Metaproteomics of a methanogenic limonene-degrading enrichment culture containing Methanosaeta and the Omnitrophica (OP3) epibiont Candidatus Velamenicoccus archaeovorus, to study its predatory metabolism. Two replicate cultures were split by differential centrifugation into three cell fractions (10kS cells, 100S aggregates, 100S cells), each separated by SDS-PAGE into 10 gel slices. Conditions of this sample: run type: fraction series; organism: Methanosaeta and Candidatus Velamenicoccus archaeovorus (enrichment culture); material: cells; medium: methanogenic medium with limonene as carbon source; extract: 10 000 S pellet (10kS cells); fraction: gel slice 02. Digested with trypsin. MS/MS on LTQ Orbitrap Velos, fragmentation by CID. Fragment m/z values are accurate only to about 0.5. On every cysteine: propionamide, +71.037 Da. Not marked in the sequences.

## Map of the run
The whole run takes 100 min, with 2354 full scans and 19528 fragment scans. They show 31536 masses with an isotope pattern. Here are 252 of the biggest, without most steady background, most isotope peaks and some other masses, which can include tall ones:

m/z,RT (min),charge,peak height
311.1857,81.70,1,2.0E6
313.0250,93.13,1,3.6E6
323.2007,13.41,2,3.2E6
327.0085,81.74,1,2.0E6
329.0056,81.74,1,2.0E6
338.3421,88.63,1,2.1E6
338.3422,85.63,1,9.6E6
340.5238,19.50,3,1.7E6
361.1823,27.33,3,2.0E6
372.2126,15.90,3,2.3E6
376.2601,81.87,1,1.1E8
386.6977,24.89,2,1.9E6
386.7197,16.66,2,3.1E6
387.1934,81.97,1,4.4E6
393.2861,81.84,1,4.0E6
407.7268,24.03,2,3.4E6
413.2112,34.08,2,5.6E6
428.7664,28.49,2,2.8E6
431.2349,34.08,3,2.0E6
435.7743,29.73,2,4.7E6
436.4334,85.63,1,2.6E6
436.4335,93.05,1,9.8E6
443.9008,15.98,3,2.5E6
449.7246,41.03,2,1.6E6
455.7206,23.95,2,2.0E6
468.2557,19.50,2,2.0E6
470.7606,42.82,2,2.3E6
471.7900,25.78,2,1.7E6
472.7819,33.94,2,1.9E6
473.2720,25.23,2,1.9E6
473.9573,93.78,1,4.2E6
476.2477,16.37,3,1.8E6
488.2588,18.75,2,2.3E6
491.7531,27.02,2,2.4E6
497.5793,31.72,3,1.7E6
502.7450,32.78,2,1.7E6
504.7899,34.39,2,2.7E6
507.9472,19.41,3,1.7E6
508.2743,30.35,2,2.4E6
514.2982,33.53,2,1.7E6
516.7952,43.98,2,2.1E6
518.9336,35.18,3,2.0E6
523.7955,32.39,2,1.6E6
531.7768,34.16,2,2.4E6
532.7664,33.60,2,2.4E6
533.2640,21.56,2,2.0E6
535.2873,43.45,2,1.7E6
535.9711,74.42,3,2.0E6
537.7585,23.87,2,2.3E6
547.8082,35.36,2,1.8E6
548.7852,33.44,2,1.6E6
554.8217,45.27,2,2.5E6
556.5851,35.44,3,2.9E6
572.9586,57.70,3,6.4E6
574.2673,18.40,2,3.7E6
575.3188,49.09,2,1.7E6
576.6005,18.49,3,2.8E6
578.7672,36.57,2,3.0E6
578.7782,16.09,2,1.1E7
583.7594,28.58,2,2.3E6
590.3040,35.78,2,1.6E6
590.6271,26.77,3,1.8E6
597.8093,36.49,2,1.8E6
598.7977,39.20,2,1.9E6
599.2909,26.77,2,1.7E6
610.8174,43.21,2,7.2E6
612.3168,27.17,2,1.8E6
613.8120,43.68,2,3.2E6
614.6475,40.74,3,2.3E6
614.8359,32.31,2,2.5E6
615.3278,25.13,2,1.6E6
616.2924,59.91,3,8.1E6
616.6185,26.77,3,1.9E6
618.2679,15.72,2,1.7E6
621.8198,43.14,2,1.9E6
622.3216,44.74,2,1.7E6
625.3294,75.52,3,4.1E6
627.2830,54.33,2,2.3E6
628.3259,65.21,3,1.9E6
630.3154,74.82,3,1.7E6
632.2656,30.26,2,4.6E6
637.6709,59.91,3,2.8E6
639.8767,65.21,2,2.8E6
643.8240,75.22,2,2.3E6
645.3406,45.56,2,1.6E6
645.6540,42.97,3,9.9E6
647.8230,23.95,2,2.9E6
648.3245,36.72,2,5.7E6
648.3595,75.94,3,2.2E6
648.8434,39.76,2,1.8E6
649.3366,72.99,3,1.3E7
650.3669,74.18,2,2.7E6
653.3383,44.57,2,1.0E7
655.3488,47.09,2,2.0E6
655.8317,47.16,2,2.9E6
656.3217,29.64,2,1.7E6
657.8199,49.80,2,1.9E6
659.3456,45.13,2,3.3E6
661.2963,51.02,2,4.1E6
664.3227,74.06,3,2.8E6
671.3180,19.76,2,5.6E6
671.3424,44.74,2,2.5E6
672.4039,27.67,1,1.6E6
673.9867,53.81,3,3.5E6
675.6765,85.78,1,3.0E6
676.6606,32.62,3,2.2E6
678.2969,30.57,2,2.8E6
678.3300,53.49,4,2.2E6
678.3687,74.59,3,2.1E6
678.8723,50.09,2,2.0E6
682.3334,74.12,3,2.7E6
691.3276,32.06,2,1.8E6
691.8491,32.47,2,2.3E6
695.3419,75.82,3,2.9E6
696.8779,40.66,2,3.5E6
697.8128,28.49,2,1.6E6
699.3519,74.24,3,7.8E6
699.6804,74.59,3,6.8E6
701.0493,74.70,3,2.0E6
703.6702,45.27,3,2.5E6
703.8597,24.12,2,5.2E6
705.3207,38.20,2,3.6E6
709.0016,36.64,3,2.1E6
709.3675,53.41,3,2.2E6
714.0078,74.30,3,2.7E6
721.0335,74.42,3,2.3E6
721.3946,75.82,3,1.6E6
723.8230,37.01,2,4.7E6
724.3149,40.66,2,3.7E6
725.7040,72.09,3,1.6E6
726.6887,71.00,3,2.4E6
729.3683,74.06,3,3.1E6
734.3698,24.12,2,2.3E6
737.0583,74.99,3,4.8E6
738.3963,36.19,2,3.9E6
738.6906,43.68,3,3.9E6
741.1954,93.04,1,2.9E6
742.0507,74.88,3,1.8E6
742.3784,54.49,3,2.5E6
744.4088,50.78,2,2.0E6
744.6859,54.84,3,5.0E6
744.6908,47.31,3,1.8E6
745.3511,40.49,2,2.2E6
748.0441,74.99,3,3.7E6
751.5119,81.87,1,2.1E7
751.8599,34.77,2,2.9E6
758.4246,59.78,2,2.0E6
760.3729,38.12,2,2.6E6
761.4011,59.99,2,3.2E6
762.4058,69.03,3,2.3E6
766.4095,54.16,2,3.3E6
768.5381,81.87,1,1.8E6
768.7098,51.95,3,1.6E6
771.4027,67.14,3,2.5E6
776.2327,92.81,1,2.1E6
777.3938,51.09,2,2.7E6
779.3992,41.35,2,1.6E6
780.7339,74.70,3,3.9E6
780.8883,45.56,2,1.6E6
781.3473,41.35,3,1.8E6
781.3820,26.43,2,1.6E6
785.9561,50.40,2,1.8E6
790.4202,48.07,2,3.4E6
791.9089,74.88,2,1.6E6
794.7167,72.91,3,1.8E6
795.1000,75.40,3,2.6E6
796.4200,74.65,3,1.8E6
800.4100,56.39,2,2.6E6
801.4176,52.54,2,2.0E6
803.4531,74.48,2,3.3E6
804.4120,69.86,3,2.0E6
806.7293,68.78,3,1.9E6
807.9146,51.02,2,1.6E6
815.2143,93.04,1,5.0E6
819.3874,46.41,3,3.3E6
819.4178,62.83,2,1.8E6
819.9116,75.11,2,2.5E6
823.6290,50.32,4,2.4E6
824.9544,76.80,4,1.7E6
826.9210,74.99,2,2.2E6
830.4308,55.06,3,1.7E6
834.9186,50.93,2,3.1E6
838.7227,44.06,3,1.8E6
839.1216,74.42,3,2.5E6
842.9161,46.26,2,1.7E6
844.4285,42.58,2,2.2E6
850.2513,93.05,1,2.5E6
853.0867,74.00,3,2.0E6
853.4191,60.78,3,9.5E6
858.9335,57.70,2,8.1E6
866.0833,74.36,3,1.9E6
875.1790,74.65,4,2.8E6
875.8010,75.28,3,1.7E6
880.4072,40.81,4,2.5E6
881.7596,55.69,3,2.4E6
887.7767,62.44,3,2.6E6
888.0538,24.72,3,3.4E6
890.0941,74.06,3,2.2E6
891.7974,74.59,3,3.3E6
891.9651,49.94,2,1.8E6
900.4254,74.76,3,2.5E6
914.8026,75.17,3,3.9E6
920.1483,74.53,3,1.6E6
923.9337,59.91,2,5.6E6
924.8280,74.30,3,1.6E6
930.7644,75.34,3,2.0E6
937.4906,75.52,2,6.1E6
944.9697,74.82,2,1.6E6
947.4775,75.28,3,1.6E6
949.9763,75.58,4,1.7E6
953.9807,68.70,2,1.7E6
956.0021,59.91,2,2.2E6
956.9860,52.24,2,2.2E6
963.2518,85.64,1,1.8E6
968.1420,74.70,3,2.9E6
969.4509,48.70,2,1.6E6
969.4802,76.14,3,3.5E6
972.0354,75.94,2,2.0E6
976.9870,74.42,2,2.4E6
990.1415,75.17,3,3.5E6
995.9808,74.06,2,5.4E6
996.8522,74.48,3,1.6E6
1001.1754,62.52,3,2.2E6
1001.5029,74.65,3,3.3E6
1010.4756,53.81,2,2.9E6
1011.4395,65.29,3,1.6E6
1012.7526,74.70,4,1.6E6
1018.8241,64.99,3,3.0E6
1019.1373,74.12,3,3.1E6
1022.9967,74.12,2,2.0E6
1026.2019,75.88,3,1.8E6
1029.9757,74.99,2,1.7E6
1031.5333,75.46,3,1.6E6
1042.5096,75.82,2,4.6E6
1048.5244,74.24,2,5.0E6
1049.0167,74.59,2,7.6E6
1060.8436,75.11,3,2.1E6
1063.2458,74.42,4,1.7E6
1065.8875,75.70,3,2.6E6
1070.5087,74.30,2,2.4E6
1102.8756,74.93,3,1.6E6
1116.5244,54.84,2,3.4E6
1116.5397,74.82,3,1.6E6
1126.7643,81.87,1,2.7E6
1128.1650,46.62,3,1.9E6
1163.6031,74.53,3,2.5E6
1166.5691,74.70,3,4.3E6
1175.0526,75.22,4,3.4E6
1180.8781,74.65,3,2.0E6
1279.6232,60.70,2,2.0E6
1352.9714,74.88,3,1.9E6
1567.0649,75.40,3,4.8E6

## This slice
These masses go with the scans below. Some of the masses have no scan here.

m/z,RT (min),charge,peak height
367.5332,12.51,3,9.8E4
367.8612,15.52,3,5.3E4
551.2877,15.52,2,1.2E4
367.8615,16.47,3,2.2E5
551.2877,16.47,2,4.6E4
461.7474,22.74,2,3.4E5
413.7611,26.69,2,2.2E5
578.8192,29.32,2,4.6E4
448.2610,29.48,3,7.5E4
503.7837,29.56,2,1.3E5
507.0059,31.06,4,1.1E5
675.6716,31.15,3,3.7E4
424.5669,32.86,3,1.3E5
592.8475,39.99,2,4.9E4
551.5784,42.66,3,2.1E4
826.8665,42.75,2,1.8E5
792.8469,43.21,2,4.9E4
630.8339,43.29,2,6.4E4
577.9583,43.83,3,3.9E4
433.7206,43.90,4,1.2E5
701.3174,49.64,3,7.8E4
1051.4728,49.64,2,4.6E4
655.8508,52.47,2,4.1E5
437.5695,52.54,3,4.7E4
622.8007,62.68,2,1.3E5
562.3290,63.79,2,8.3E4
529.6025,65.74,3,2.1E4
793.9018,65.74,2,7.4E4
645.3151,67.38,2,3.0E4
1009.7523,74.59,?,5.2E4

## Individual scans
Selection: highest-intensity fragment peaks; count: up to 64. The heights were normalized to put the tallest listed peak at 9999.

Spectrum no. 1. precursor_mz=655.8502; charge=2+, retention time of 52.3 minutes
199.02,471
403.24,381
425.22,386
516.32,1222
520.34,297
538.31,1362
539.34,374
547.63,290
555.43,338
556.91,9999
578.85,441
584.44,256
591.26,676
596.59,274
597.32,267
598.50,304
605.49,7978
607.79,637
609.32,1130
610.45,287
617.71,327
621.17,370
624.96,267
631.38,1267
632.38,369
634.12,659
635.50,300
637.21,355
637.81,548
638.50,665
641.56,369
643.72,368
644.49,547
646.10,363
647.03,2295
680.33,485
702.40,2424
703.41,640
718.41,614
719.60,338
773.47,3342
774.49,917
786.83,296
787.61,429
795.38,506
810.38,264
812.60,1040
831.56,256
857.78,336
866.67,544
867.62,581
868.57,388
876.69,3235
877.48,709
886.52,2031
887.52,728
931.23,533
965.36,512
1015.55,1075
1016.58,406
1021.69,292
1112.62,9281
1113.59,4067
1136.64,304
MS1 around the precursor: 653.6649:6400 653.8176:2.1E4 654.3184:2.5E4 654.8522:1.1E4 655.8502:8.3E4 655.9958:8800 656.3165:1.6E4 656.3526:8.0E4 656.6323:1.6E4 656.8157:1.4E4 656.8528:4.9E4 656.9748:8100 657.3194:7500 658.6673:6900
Annotation: y3 (403.24), y4 (516.32), y5 (631.38), y6 (702.40), y7 (773.47), y8 (886.52), y9 (1015.55), y10 (1112.62), y10 2+ (556.91), y11 2+ (605.49), b4 (425.22), b5 (538.31), b6 (609.32), b7 (680.33), b8 (795.38), b10 (1021.69), b11 (1136.64), b5-H2O (520.34), b6-H2O (591.26), p-H2O 2+ (647.03), b5 iso1 (539.34), b6 iso1 (610.45), y5 iso1 (632.38), y6 iso1 (703.41), y7 iso1 (774.49), y8 iso1 (887.52), y9 iso1 (1016.58), y10 iso1 (1113.59)
Leading candidate: TPPELAADLIDR
Confidence in the match: 99%

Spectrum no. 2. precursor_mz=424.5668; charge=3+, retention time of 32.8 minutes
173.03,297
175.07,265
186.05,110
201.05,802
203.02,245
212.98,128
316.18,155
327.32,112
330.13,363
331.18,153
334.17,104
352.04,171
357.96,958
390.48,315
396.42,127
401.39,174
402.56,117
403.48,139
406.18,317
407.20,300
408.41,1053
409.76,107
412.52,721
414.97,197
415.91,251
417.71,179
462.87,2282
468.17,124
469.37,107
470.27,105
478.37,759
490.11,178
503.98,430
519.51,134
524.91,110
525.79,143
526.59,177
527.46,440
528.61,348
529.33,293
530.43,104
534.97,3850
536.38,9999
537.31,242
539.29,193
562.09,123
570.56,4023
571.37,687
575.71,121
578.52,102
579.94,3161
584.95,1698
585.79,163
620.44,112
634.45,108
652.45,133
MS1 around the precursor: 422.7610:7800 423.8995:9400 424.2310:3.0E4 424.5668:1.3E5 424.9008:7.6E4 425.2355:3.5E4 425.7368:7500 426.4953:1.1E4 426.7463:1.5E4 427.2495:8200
Annotation: y1 (175.07), y9 2+ (462.87), y10 2+ (536.38), y10 3+ (357.96), y11 2+ (579.94), b2 (201.05), b3-H2O (330.13), a2 (173.03)
Leading candidate: LSFSGQIAHGVR
Confidence in the match: 99%

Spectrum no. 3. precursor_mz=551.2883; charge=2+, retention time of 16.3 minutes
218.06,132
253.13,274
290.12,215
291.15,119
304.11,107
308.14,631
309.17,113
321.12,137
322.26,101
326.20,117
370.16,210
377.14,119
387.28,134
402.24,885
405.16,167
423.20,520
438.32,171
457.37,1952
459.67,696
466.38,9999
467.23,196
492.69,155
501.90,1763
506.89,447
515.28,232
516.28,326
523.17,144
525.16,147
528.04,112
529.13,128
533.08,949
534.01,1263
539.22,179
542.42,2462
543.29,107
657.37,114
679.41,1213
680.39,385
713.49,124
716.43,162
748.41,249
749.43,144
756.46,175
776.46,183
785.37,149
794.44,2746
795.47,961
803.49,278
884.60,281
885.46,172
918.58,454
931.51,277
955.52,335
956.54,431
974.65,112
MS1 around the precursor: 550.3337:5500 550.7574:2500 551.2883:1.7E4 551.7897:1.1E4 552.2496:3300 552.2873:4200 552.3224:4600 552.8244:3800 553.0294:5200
Annotation: y6 (679.41), y7 (794.44), y8 (931.51), y8 2+ (466.38), y9 2+ (501.90), b3 (308.14), b4 (423.20), b8 (884.60), b9 (955.52), b3-H2O (290.12), p-H2O 2+ (542.42), y6 iso1 (680.39), y7 iso1 (795.47), b8 iso1 (885.46)
Leading candidate: VAHN(deam)GYLQAK
Confidence in the match: 99%

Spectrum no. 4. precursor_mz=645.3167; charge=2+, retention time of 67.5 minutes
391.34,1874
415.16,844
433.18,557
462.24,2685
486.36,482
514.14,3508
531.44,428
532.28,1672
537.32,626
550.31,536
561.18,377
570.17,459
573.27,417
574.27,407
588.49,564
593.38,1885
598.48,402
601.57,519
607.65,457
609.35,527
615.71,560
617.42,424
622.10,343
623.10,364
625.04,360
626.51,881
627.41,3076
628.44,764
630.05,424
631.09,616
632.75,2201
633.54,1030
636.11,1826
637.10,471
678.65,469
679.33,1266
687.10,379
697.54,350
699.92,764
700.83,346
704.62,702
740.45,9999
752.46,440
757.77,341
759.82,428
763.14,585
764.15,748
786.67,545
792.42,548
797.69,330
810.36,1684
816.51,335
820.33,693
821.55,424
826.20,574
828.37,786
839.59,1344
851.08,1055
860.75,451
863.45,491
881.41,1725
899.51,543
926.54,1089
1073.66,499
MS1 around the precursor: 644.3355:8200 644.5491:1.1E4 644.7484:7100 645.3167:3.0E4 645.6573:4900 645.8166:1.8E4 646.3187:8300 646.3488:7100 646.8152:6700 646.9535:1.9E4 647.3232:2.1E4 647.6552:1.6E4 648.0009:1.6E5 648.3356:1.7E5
Annotation: y3 (391.34), y4 (462.24), y5 (593.38), y6 (740.45), y7 (839.59), y8 (926.54), y9 (1073.66), b5 (550.31), b7 (828.37), b8 (899.51), b4-H2O (433.18), b5-H2O (532.28), b6-H2O (679.33), b7-H2O (810.36), b8-H2O (881.41)
Leading candidate: ESFSVFMAPFK
Confidence in the match: 99%

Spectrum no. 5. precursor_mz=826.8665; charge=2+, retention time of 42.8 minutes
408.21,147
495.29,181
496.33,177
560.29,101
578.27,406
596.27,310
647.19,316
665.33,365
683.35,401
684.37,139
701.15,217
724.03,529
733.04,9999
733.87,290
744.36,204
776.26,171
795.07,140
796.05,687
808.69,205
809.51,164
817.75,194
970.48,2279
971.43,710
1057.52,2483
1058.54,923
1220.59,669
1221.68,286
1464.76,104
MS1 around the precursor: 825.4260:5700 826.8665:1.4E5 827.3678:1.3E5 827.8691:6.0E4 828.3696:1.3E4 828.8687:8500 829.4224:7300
Annotation: y4 (496.33), y6 (744.36), y8 (970.48), y9 (1057.52), y10 (1220.59), y12 2+ (733.04), b5 (596.27), b6 (683.35), y12-H2O 2+ (724.03), b5-H2O (578.27), b6-H2O (665.33), b6 iso1 (684.37), y8 iso1 (971.43), y9 iso1 (1058.54), y10 iso1 (1221.68)
Leading candidate: TSPFYSPETM(ox)SSFR
Confidence in the match: 99%

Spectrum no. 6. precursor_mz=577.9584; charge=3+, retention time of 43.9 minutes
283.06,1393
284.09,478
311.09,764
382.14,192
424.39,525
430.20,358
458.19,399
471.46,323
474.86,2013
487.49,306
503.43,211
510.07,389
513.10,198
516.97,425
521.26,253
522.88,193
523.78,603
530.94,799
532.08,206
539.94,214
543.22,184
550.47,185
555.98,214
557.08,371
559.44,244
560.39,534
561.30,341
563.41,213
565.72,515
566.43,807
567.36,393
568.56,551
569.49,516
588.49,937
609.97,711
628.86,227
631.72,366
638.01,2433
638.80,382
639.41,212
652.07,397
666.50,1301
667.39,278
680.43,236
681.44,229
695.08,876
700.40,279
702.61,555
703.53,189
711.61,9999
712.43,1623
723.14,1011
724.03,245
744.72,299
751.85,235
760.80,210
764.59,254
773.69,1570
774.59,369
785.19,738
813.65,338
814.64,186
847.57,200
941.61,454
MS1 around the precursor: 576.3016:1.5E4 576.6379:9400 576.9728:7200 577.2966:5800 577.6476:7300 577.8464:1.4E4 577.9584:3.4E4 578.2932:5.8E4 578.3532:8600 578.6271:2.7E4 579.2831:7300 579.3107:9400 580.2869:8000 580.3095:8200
Annotation: y10 2+ (530.94), y11 2+ (588.49), y12 2+ (638.01), y13 2+ (711.61), y13 3+ (474.86), b2 (311.09), b3 (458.19), a2 (283.06)
Leading candidate: YFFVDSHGVLHGTPR
Confidence in the match: 99%

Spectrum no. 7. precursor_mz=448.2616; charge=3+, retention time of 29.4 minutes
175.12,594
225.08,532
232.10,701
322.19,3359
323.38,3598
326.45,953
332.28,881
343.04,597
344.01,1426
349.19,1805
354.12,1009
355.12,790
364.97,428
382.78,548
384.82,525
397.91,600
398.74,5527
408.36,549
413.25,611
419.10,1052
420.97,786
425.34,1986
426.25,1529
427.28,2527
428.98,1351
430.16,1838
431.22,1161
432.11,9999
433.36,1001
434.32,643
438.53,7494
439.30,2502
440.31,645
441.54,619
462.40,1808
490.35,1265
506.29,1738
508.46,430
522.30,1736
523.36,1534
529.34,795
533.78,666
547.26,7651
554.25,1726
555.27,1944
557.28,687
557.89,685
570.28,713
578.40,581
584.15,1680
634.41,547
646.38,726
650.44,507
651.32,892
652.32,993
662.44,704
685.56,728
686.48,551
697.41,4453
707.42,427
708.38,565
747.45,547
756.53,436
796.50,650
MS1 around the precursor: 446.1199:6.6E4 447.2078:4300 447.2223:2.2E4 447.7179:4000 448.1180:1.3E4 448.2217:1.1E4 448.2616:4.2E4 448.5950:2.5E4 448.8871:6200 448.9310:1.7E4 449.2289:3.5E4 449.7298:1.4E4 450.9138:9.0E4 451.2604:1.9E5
Annotation: y4 (332.28), y5 (419.10), y6 (490.35), y7 (547.26), y8 (646.38), y8 2+ (323.38), b6 (584.15), b7 (697.41), b7 2+ (349.19), b8 (796.50), b8 2+ (398.74), b9 2+ (427.28)
Leading candidate: KGEVVALVGASGAGK
Confidence in the match: 99%

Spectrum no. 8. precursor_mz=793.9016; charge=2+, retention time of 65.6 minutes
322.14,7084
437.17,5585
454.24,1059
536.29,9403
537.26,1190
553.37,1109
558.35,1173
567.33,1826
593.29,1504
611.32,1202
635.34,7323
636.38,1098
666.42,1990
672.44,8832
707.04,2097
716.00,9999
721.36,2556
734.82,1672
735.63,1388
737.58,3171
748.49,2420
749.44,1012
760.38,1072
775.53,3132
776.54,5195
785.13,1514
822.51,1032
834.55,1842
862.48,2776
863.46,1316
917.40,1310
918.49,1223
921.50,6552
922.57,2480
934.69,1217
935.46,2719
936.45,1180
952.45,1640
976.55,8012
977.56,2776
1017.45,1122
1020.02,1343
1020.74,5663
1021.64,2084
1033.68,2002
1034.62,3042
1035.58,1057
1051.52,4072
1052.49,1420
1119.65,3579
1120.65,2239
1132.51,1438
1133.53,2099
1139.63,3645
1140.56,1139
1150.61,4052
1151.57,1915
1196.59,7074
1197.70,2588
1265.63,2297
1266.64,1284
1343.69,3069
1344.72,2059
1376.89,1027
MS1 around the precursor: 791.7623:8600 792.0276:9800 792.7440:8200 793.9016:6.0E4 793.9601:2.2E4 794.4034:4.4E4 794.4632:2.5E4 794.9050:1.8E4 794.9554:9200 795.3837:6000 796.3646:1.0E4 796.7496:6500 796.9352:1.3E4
Annotation: y2 (322.14), y3 (437.17), y4 (536.29), y5 (635.34), y6 (748.49), y7 (862.48), y8 (976.55), y9 (1139.63), y10 (1196.59), y11 (1343.69), y11 2+ (672.44), y12 2+ (716.00), b6 (611.32), b9 (952.45), b10 (1051.52), b11 (1150.61), b12 (1265.63), b6-H2O (593.29), b9-NH3 (935.46), b11-H2O (1132.51), b11-NH3 (1133.53), p-H2O 2+ (785.13), y4 iso1 (537.26), y5 iso1 (636.38), y6 iso1 (749.44), y7 iso1 (863.46), b9-NH3 iso1 (936.45), y8 iso1 (977.56), b10 iso1 (1052.49), y9 iso1 (1140.56), b11 iso1 (1151.57), y10 iso1 (1197.70), b12 iso1 (1266.64), y11 iso1 (1344.72)
Leading candidate: GVSFGYNNLVVDFR
Confidence in the match: 99%

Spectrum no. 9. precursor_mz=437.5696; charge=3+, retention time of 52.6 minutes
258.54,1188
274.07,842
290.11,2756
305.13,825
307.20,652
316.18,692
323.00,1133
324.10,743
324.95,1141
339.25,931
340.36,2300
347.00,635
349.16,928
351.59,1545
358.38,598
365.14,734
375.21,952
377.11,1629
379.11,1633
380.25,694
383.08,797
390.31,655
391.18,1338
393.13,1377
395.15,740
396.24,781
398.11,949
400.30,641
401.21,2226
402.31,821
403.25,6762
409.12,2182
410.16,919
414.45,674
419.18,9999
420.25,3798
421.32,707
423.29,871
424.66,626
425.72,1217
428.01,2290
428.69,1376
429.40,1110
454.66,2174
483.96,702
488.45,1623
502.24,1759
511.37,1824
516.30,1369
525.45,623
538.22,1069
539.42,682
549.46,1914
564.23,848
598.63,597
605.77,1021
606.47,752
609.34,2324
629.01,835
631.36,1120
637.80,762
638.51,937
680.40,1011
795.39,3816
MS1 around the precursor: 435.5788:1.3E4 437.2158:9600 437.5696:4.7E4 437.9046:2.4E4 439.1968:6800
Same neutral mass as scan 1, in a different charge state and at about the same time. Recurring here: that scan's b5, b6, b7, b8, y3, y4 and y5.
Annotation: y2 (290.11), y3 (403.25), y4 (516.30), y5 (631.36), y5 2+ (316.18), b5 (538.22), b6 (609.34), b6 2+ (305.13), b7 (680.40), b8 (795.39), b8 2+ (398.11), b9 2+ (454.66), b10 2+ (511.37)
Leading candidate: TPPELAADLIDR
Confidence in the match: 99%

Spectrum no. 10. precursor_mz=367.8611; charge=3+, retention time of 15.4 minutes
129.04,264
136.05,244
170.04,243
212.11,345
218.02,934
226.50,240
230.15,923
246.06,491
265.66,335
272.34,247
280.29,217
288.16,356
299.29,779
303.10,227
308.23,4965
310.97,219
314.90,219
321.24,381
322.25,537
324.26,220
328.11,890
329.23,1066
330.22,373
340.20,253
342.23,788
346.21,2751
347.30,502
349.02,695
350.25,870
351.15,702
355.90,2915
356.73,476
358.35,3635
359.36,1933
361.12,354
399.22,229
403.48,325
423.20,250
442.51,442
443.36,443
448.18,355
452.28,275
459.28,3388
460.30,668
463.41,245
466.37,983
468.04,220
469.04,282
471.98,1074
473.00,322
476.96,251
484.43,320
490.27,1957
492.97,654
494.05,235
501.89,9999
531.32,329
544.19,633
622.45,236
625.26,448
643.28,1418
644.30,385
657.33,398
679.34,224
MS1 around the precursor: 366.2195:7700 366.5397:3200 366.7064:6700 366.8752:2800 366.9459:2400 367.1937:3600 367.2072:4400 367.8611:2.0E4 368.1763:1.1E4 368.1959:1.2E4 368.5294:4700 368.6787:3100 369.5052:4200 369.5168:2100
The same neutral mass as scan 3, at another charge. Shared peaks include that scan's b3, b4, y6, y8 2+ and y9 2+.
Annotation: y2 (218.02), y3 (346.21), y4 (459.28), y4 2+ (230.15), y5 (622.45), y6 (679.34), y6 2+ (340.20), y8 2+ (466.37), y9 2+ (501.89), b3 (308.23), b4 (423.20), b6 (643.28), y3-H2O (328.11), y3-NH3 (329.23), imm. Y (136.05), y4 iso1 (460.30), b6 iso1 (644.30)
Leading candidate: VAHN(deam)GYLQAK
Confidence in the match: 98%

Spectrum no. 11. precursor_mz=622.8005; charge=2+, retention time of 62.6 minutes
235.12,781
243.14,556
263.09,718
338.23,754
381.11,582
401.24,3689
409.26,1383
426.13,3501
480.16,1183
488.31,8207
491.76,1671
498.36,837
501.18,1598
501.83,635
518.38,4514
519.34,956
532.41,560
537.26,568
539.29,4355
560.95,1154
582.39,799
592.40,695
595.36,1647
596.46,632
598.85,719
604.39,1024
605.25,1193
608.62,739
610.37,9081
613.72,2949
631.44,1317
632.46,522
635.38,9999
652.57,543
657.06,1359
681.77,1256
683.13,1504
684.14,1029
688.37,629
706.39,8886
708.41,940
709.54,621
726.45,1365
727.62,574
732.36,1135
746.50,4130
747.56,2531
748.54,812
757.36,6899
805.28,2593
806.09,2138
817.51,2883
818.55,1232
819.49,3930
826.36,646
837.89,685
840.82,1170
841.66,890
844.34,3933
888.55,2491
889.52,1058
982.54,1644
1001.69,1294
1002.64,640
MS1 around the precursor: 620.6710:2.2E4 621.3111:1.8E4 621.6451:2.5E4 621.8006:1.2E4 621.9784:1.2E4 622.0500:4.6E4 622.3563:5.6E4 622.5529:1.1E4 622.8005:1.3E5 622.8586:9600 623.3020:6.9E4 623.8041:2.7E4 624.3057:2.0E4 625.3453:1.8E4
Annotation: y3 (401.24), y4 (488.31), y5 (635.38), y6 (706.39), y7 (819.49), y8 (982.54), y8 2+ (491.76), b2 (263.09), b3 (426.13), b4 (539.29), b5 (610.37), b6 (757.36), b7 (844.34), y6-H2O (688.37), b5-H2O (592.40), b7-H2O (826.36), a2 (235.12), a5 (582.39), p-H2O 2+ (613.72)
Leading candidate: DFYLAFSPER
Confidence in the match: 99%

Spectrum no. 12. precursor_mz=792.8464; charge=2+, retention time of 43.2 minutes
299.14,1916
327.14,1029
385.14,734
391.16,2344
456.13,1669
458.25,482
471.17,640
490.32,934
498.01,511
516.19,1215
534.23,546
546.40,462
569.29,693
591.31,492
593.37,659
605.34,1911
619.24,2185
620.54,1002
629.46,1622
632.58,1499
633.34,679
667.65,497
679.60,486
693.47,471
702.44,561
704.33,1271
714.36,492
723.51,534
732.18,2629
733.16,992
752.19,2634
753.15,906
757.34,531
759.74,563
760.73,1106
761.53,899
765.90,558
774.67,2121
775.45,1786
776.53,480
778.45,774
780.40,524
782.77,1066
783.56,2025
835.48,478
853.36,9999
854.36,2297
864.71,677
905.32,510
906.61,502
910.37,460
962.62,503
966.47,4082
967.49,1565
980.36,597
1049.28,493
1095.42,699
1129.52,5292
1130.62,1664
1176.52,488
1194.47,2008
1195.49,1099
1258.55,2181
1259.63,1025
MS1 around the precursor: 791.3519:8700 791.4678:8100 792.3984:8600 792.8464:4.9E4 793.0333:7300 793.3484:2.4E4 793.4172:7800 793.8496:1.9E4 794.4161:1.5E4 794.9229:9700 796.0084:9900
Annotation: y3 (391.16), y4 (490.32), y5 (605.34), y6 (752.19), y7 (853.36), y8 (966.47), y9 (1129.52), y10 (1258.55), b2 (327.14), b3 (456.13), b4 (619.24), b5 (732.18), b7 (980.36), b8 (1095.42), b9 (1194.47), y7-H2O (835.48), b5-H2O (714.36), b9-H2O (1176.52), a2 (299.14), a4 (591.31), a5 (704.33), b5 iso1 (733.16), y6 iso1 (753.15), y7 iso1 (854.36), y8 iso1 (967.49), y9 iso1 (1130.62), b9 iso1 (1195.49), y10 iso1 (1259.63)
Leading candidate: YYEYITM(ox)DVSER
Confidence in the match: 99%

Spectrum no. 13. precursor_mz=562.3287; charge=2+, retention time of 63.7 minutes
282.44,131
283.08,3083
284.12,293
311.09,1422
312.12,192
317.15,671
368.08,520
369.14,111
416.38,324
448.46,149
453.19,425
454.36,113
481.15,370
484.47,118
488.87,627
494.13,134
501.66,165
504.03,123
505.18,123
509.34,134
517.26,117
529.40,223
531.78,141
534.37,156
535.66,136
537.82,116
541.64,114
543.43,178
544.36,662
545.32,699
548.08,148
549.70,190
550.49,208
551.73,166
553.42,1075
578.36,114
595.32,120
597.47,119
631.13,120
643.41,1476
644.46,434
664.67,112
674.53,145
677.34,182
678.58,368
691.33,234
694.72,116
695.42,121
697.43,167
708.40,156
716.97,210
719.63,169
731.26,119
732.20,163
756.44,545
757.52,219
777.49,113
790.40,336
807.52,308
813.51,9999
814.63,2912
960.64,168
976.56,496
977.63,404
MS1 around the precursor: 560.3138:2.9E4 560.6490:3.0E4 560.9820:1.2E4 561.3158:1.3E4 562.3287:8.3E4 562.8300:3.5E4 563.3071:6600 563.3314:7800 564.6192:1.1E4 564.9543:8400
Annotation: y3 (317.15), y4 (416.38), y5 (529.40), y6 (643.41), y7 (756.44), y8 (813.51), y9 (976.56), y9 2+ (488.87), b2 (311.09), b3 (368.08), b4 (481.15), b7 (807.52), b6-NH3 (691.33), b7-NH3 (790.40), a2 (283.08), a4 (453.19), p-H2O 2+ (553.42), b3 iso1 (369.14), y6 iso1 (644.46), y7 iso1 (757.52), y8 iso1 (814.63)
Leading candidate: FYGLNLVGLK
Confidence in the match: 99%

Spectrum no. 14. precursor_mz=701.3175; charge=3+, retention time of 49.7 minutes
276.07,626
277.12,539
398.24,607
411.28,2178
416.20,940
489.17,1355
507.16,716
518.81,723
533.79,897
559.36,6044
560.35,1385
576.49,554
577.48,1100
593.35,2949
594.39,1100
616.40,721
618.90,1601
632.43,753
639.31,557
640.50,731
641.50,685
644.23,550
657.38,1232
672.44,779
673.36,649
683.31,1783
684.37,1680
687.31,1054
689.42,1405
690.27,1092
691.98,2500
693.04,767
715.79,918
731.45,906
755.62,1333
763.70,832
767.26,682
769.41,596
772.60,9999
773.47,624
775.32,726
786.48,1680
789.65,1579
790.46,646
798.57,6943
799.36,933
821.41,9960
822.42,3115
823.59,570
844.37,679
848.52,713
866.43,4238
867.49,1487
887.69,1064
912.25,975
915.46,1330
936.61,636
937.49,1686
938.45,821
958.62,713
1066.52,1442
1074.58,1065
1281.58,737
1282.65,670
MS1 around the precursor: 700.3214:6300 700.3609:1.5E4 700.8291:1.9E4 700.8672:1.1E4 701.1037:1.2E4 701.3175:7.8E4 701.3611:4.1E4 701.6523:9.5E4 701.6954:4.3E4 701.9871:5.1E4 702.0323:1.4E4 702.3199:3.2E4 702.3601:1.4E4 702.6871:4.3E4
Annotation: y2 (276.07), y5 (593.35), y7 (821.41), y7 2+ (411.28), y9 2+ (518.81), y11 2+ (618.90), y14 2+ (798.57), y16 2+ (936.61), b4 (507.16), b6 (767.26), b7 (866.43), b8 (937.49), b9 (1066.52), b9 2+ (533.79), b10 2+ (577.48), b11 (1281.58), b13 2+ (755.62), y14-H2O 2+ (789.65), b4-H2O (489.17), b11-H2O 2+ (632.43), y5 iso1 (594.39), y7 iso1 (822.42), b7 iso1 (867.49), b8 iso1 (938.45), b11 iso1 (1282.65)
Leading candidate: ETFEPYVAESQPMPGYEK
Confidence in the match: 99%

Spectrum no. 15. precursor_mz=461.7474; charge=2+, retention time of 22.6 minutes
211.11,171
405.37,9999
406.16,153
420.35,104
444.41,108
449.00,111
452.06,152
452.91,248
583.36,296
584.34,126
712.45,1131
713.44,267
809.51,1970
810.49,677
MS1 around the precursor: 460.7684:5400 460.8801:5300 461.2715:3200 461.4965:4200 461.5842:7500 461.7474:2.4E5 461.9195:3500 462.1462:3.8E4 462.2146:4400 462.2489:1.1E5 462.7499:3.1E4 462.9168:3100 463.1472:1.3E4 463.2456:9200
Annotation: y5 (583.36), y6 (712.45), y7 (809.51), y7 2+ (405.37), p-H2O 2+ (452.91), y5 iso1 (584.34), y6 iso1 (713.44), y7 iso1 (810.49)
Leading candidate: IPEYSSVK
Confidence in the match: 99%

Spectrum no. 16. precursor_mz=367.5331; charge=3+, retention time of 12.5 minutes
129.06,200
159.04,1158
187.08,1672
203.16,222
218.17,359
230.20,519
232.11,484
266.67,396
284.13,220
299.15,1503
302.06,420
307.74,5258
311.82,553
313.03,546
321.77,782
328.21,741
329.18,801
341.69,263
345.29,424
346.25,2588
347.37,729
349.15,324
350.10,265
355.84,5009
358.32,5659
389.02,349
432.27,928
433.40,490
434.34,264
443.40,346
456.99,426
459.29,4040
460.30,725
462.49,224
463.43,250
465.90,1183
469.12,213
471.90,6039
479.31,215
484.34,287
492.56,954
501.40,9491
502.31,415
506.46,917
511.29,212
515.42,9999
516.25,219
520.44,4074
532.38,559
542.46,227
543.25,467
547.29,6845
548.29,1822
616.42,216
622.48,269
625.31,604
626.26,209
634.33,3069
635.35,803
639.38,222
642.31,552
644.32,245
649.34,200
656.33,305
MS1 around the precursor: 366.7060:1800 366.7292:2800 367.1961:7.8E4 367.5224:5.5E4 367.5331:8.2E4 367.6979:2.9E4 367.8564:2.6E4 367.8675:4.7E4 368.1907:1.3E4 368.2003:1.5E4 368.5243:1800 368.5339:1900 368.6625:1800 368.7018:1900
Against scan 10, this peptide measures about 0.98 Da lighter. Shared peaks include that scan's y2, y3, y4, y5, y8 2+ and y9 2+.
Annotation: y2 (218.17), y3 (346.25), y4 (459.29), y5 (622.48), y8 2+ (465.90), y9 2+ (501.40), b5 (479.31), b6 (642.31), y3-NH3 (329.18), y4 iso1 (460.30)
Leading candidate: VAHNGYLQAK
Confidence in the match: 99%

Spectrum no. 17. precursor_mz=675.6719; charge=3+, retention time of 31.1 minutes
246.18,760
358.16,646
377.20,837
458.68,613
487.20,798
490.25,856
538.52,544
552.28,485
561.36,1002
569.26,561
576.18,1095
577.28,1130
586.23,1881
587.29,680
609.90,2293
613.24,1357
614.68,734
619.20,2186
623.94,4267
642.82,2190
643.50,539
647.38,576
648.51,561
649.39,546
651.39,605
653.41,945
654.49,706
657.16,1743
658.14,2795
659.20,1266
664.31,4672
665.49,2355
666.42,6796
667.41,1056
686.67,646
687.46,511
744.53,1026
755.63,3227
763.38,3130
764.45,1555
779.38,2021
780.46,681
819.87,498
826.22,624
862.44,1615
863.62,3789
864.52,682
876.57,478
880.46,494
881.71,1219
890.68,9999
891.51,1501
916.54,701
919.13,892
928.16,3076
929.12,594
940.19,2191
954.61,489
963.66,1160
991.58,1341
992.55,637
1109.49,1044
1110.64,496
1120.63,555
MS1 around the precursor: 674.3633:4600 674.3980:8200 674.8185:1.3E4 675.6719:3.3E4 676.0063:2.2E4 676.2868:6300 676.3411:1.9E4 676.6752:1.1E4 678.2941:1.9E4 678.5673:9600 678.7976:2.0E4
Annotation: y2 (246.18), y6 (666.42), y7 (779.38), y8 (916.54), y14 2+ (755.63), y15 2+ (819.87), y16 2+ (863.62), y16 3+ (576.18), y17 2+ (928.16), y17 3+ (619.20), y18 2+ (963.66), y18 3+ (642.82), b6 (653.41), b9 (880.46), b11 (1109.49), b12 2+ (623.94), b15 2+ (744.53), b16 2+ (826.22), b17 2+ (890.68), b18 2+ (940.19), y3-NH3 (358.16), y17-H2O 2+ (919.13), b9-H2O (862.44), y6 iso1 (667.41), y7 iso1 (780.46), b11 iso1 (1110.64)
Leading candidate: VAESEHGGITQHIGAYEVK
Confidence in the match: 99%

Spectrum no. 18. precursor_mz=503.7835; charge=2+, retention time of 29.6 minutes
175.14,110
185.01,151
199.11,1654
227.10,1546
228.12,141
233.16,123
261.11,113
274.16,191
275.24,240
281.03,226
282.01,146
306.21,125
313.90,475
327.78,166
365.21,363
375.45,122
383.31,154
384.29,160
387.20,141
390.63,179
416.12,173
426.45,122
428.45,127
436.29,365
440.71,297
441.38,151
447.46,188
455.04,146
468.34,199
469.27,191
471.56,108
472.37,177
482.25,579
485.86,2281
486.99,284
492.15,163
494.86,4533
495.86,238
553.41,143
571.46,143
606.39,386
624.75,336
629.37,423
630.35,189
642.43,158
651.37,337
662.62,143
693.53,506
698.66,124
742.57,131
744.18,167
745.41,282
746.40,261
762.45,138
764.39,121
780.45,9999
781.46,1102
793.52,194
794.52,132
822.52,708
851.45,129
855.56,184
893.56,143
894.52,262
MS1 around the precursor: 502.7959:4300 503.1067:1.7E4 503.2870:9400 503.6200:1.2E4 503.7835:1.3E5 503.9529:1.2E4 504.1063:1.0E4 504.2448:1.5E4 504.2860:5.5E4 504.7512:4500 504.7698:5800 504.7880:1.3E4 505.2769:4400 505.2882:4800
Annotation: y3 (365.21), y4 (436.29), y6 (606.39), y7 (693.53), y8 (780.45), b2 (227.10), b5-H2O (482.25), a2 (199.11), p-H2O 2+ (494.86), y8 iso1 (781.46)
Leading candidate: LISSVAASMK
Confidence in the match: 99%

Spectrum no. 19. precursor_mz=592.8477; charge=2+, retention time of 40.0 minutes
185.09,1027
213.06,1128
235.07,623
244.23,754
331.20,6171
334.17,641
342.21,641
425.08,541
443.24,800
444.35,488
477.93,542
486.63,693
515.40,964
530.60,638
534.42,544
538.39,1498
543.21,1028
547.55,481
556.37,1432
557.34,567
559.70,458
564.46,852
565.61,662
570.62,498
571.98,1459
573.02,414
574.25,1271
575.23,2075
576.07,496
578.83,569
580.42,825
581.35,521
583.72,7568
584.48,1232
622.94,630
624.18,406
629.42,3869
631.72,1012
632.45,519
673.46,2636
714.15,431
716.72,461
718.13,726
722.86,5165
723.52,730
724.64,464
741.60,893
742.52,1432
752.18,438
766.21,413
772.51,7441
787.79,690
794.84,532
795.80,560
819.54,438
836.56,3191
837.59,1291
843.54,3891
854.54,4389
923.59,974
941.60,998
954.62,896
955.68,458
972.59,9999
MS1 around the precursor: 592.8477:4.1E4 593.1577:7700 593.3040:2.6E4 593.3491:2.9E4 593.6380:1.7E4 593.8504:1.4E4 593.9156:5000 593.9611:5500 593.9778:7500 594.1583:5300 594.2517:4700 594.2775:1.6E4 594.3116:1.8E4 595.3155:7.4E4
Annotation: y2 (244.23), y3 (331.20), y4 (444.35), y5 (515.40), y6 (629.42), y7 (742.52), y8 (843.54), y9 (972.59), b2 (213.06), b3 (342.21), b4 (443.24), b5 (556.37), b7 (741.60), b8 (854.54), b9 (941.60), y9-H2O (954.62), b5-H2O (538.39), b7-H2O (723.52), b8-H2O (836.56), b9-H2O (923.59), a2 (185.09), p-H2O 2+ (583.72), b5 iso1 (557.34), b8-H2O iso1 (837.59), y9-H2O iso1 (955.68)
Leading candidate: VIETINALSPK
Confidence in the match: 99%

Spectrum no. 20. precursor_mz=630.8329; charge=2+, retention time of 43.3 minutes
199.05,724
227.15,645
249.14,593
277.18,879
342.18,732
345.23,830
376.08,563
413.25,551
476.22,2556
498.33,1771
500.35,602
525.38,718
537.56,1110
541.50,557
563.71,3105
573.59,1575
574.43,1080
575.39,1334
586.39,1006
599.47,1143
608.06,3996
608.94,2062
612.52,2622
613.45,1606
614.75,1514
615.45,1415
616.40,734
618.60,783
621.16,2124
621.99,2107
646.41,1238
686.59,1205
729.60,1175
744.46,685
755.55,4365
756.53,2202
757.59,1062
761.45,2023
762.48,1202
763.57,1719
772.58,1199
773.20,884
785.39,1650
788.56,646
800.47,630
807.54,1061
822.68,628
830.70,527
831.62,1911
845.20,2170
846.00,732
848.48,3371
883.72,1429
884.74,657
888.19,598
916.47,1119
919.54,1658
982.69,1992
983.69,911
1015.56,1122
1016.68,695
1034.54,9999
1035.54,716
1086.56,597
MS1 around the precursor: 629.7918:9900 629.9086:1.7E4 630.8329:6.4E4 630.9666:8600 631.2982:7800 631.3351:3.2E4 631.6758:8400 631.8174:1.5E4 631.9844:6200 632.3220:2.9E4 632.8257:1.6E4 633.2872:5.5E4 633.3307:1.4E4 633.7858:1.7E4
Annotation: y3 (345.23), y4 (476.22), y5 (575.39), y6 (646.41), y7 (761.45), y8 (848.48), y9 (919.54), y10 (1034.54), b2 (227.15), b3 (342.18), b4 (413.25), b5 (500.35), b6 (615.45), b8 (785.39), b9 (916.47), b10 (1015.56), b11 (1086.56), y7-NH3 (744.46), b6 iso1 (616.40), y7 iso1 (762.48), b10 iso1 (1016.68), y10 iso1 (1035.54)
Leading candidate: IIDASDAVMVAR
Confidence in the match: 99%

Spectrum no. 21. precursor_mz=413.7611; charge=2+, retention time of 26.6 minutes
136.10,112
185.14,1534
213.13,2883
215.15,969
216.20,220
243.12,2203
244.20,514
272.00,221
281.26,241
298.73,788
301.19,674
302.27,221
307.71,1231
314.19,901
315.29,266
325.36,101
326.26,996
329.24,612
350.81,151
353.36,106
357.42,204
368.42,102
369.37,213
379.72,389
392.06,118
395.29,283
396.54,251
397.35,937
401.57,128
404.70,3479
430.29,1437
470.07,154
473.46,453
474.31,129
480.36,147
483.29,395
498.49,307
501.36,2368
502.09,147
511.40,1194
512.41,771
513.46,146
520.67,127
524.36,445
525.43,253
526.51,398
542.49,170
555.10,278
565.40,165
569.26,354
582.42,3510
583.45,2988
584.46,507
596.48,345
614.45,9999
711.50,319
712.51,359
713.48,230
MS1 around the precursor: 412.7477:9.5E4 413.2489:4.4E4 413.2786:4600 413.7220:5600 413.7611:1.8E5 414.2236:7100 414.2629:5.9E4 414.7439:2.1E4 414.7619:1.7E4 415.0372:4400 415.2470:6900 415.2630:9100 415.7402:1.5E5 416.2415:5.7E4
Annotation: y3 (329.24), y4 (430.29), y5 (501.36), y6 (614.45), y6 2+ (307.71), b2 (213.13), b3 (326.26), b4 (397.35), b5 (498.49), y2-NH3 (215.15), y5-H2O (483.29), y6-H2O (596.48), a2 (185.14), a4 (369.37), p-H2O 2+ (404.70)
Leading candidate: IVIATPGR
Confidence in the match: 99%

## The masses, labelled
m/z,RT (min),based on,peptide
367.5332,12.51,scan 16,VAHNGYLQAK
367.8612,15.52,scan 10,VAHN(deam)GYLQAK
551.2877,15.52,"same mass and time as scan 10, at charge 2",VAHN(deam)GYLQAK
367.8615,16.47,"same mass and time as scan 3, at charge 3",VAHN(deam)GYLQAK
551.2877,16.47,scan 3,VAHN(deam)GYLQAK
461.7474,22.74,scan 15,IPEYSSVK
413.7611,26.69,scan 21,IVIATPGR
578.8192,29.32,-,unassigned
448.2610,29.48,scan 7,KGEVVALVGASGAGK
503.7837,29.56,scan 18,LISSVAASMK
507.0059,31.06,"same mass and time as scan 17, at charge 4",VAESEHGGITQHIGAYEVK
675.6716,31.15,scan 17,VAESEHGGITQHIGAYEVK
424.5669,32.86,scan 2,LSFSGQIAHGVR
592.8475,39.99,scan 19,VIETINALSPK
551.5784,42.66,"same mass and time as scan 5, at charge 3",TSPFYSPETM(ox)SSFR
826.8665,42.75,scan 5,TSPFYSPETM(ox)SSFR
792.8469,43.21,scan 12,YYEYITM(ox)DVSER
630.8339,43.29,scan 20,IIDASDAVMVAR
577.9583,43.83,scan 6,YFFVDSHGVLHGTPR
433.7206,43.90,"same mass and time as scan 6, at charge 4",YFFVDSHGVLHGTPR
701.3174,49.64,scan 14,ETFEPYVAESQPMPGYEK
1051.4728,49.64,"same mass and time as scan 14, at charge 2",ETFEPYVAESQPMPGYEK
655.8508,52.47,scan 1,TPPELAADLIDR
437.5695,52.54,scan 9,TPPELAADLIDR
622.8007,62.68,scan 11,DFYLAFSPER
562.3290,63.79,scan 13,FYGLNLVGLK
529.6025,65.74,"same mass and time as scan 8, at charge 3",GVSFGYNNLVVDFR
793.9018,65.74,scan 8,GVSFGYNNLVVDFR
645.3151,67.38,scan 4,ESFSVFMAPFK
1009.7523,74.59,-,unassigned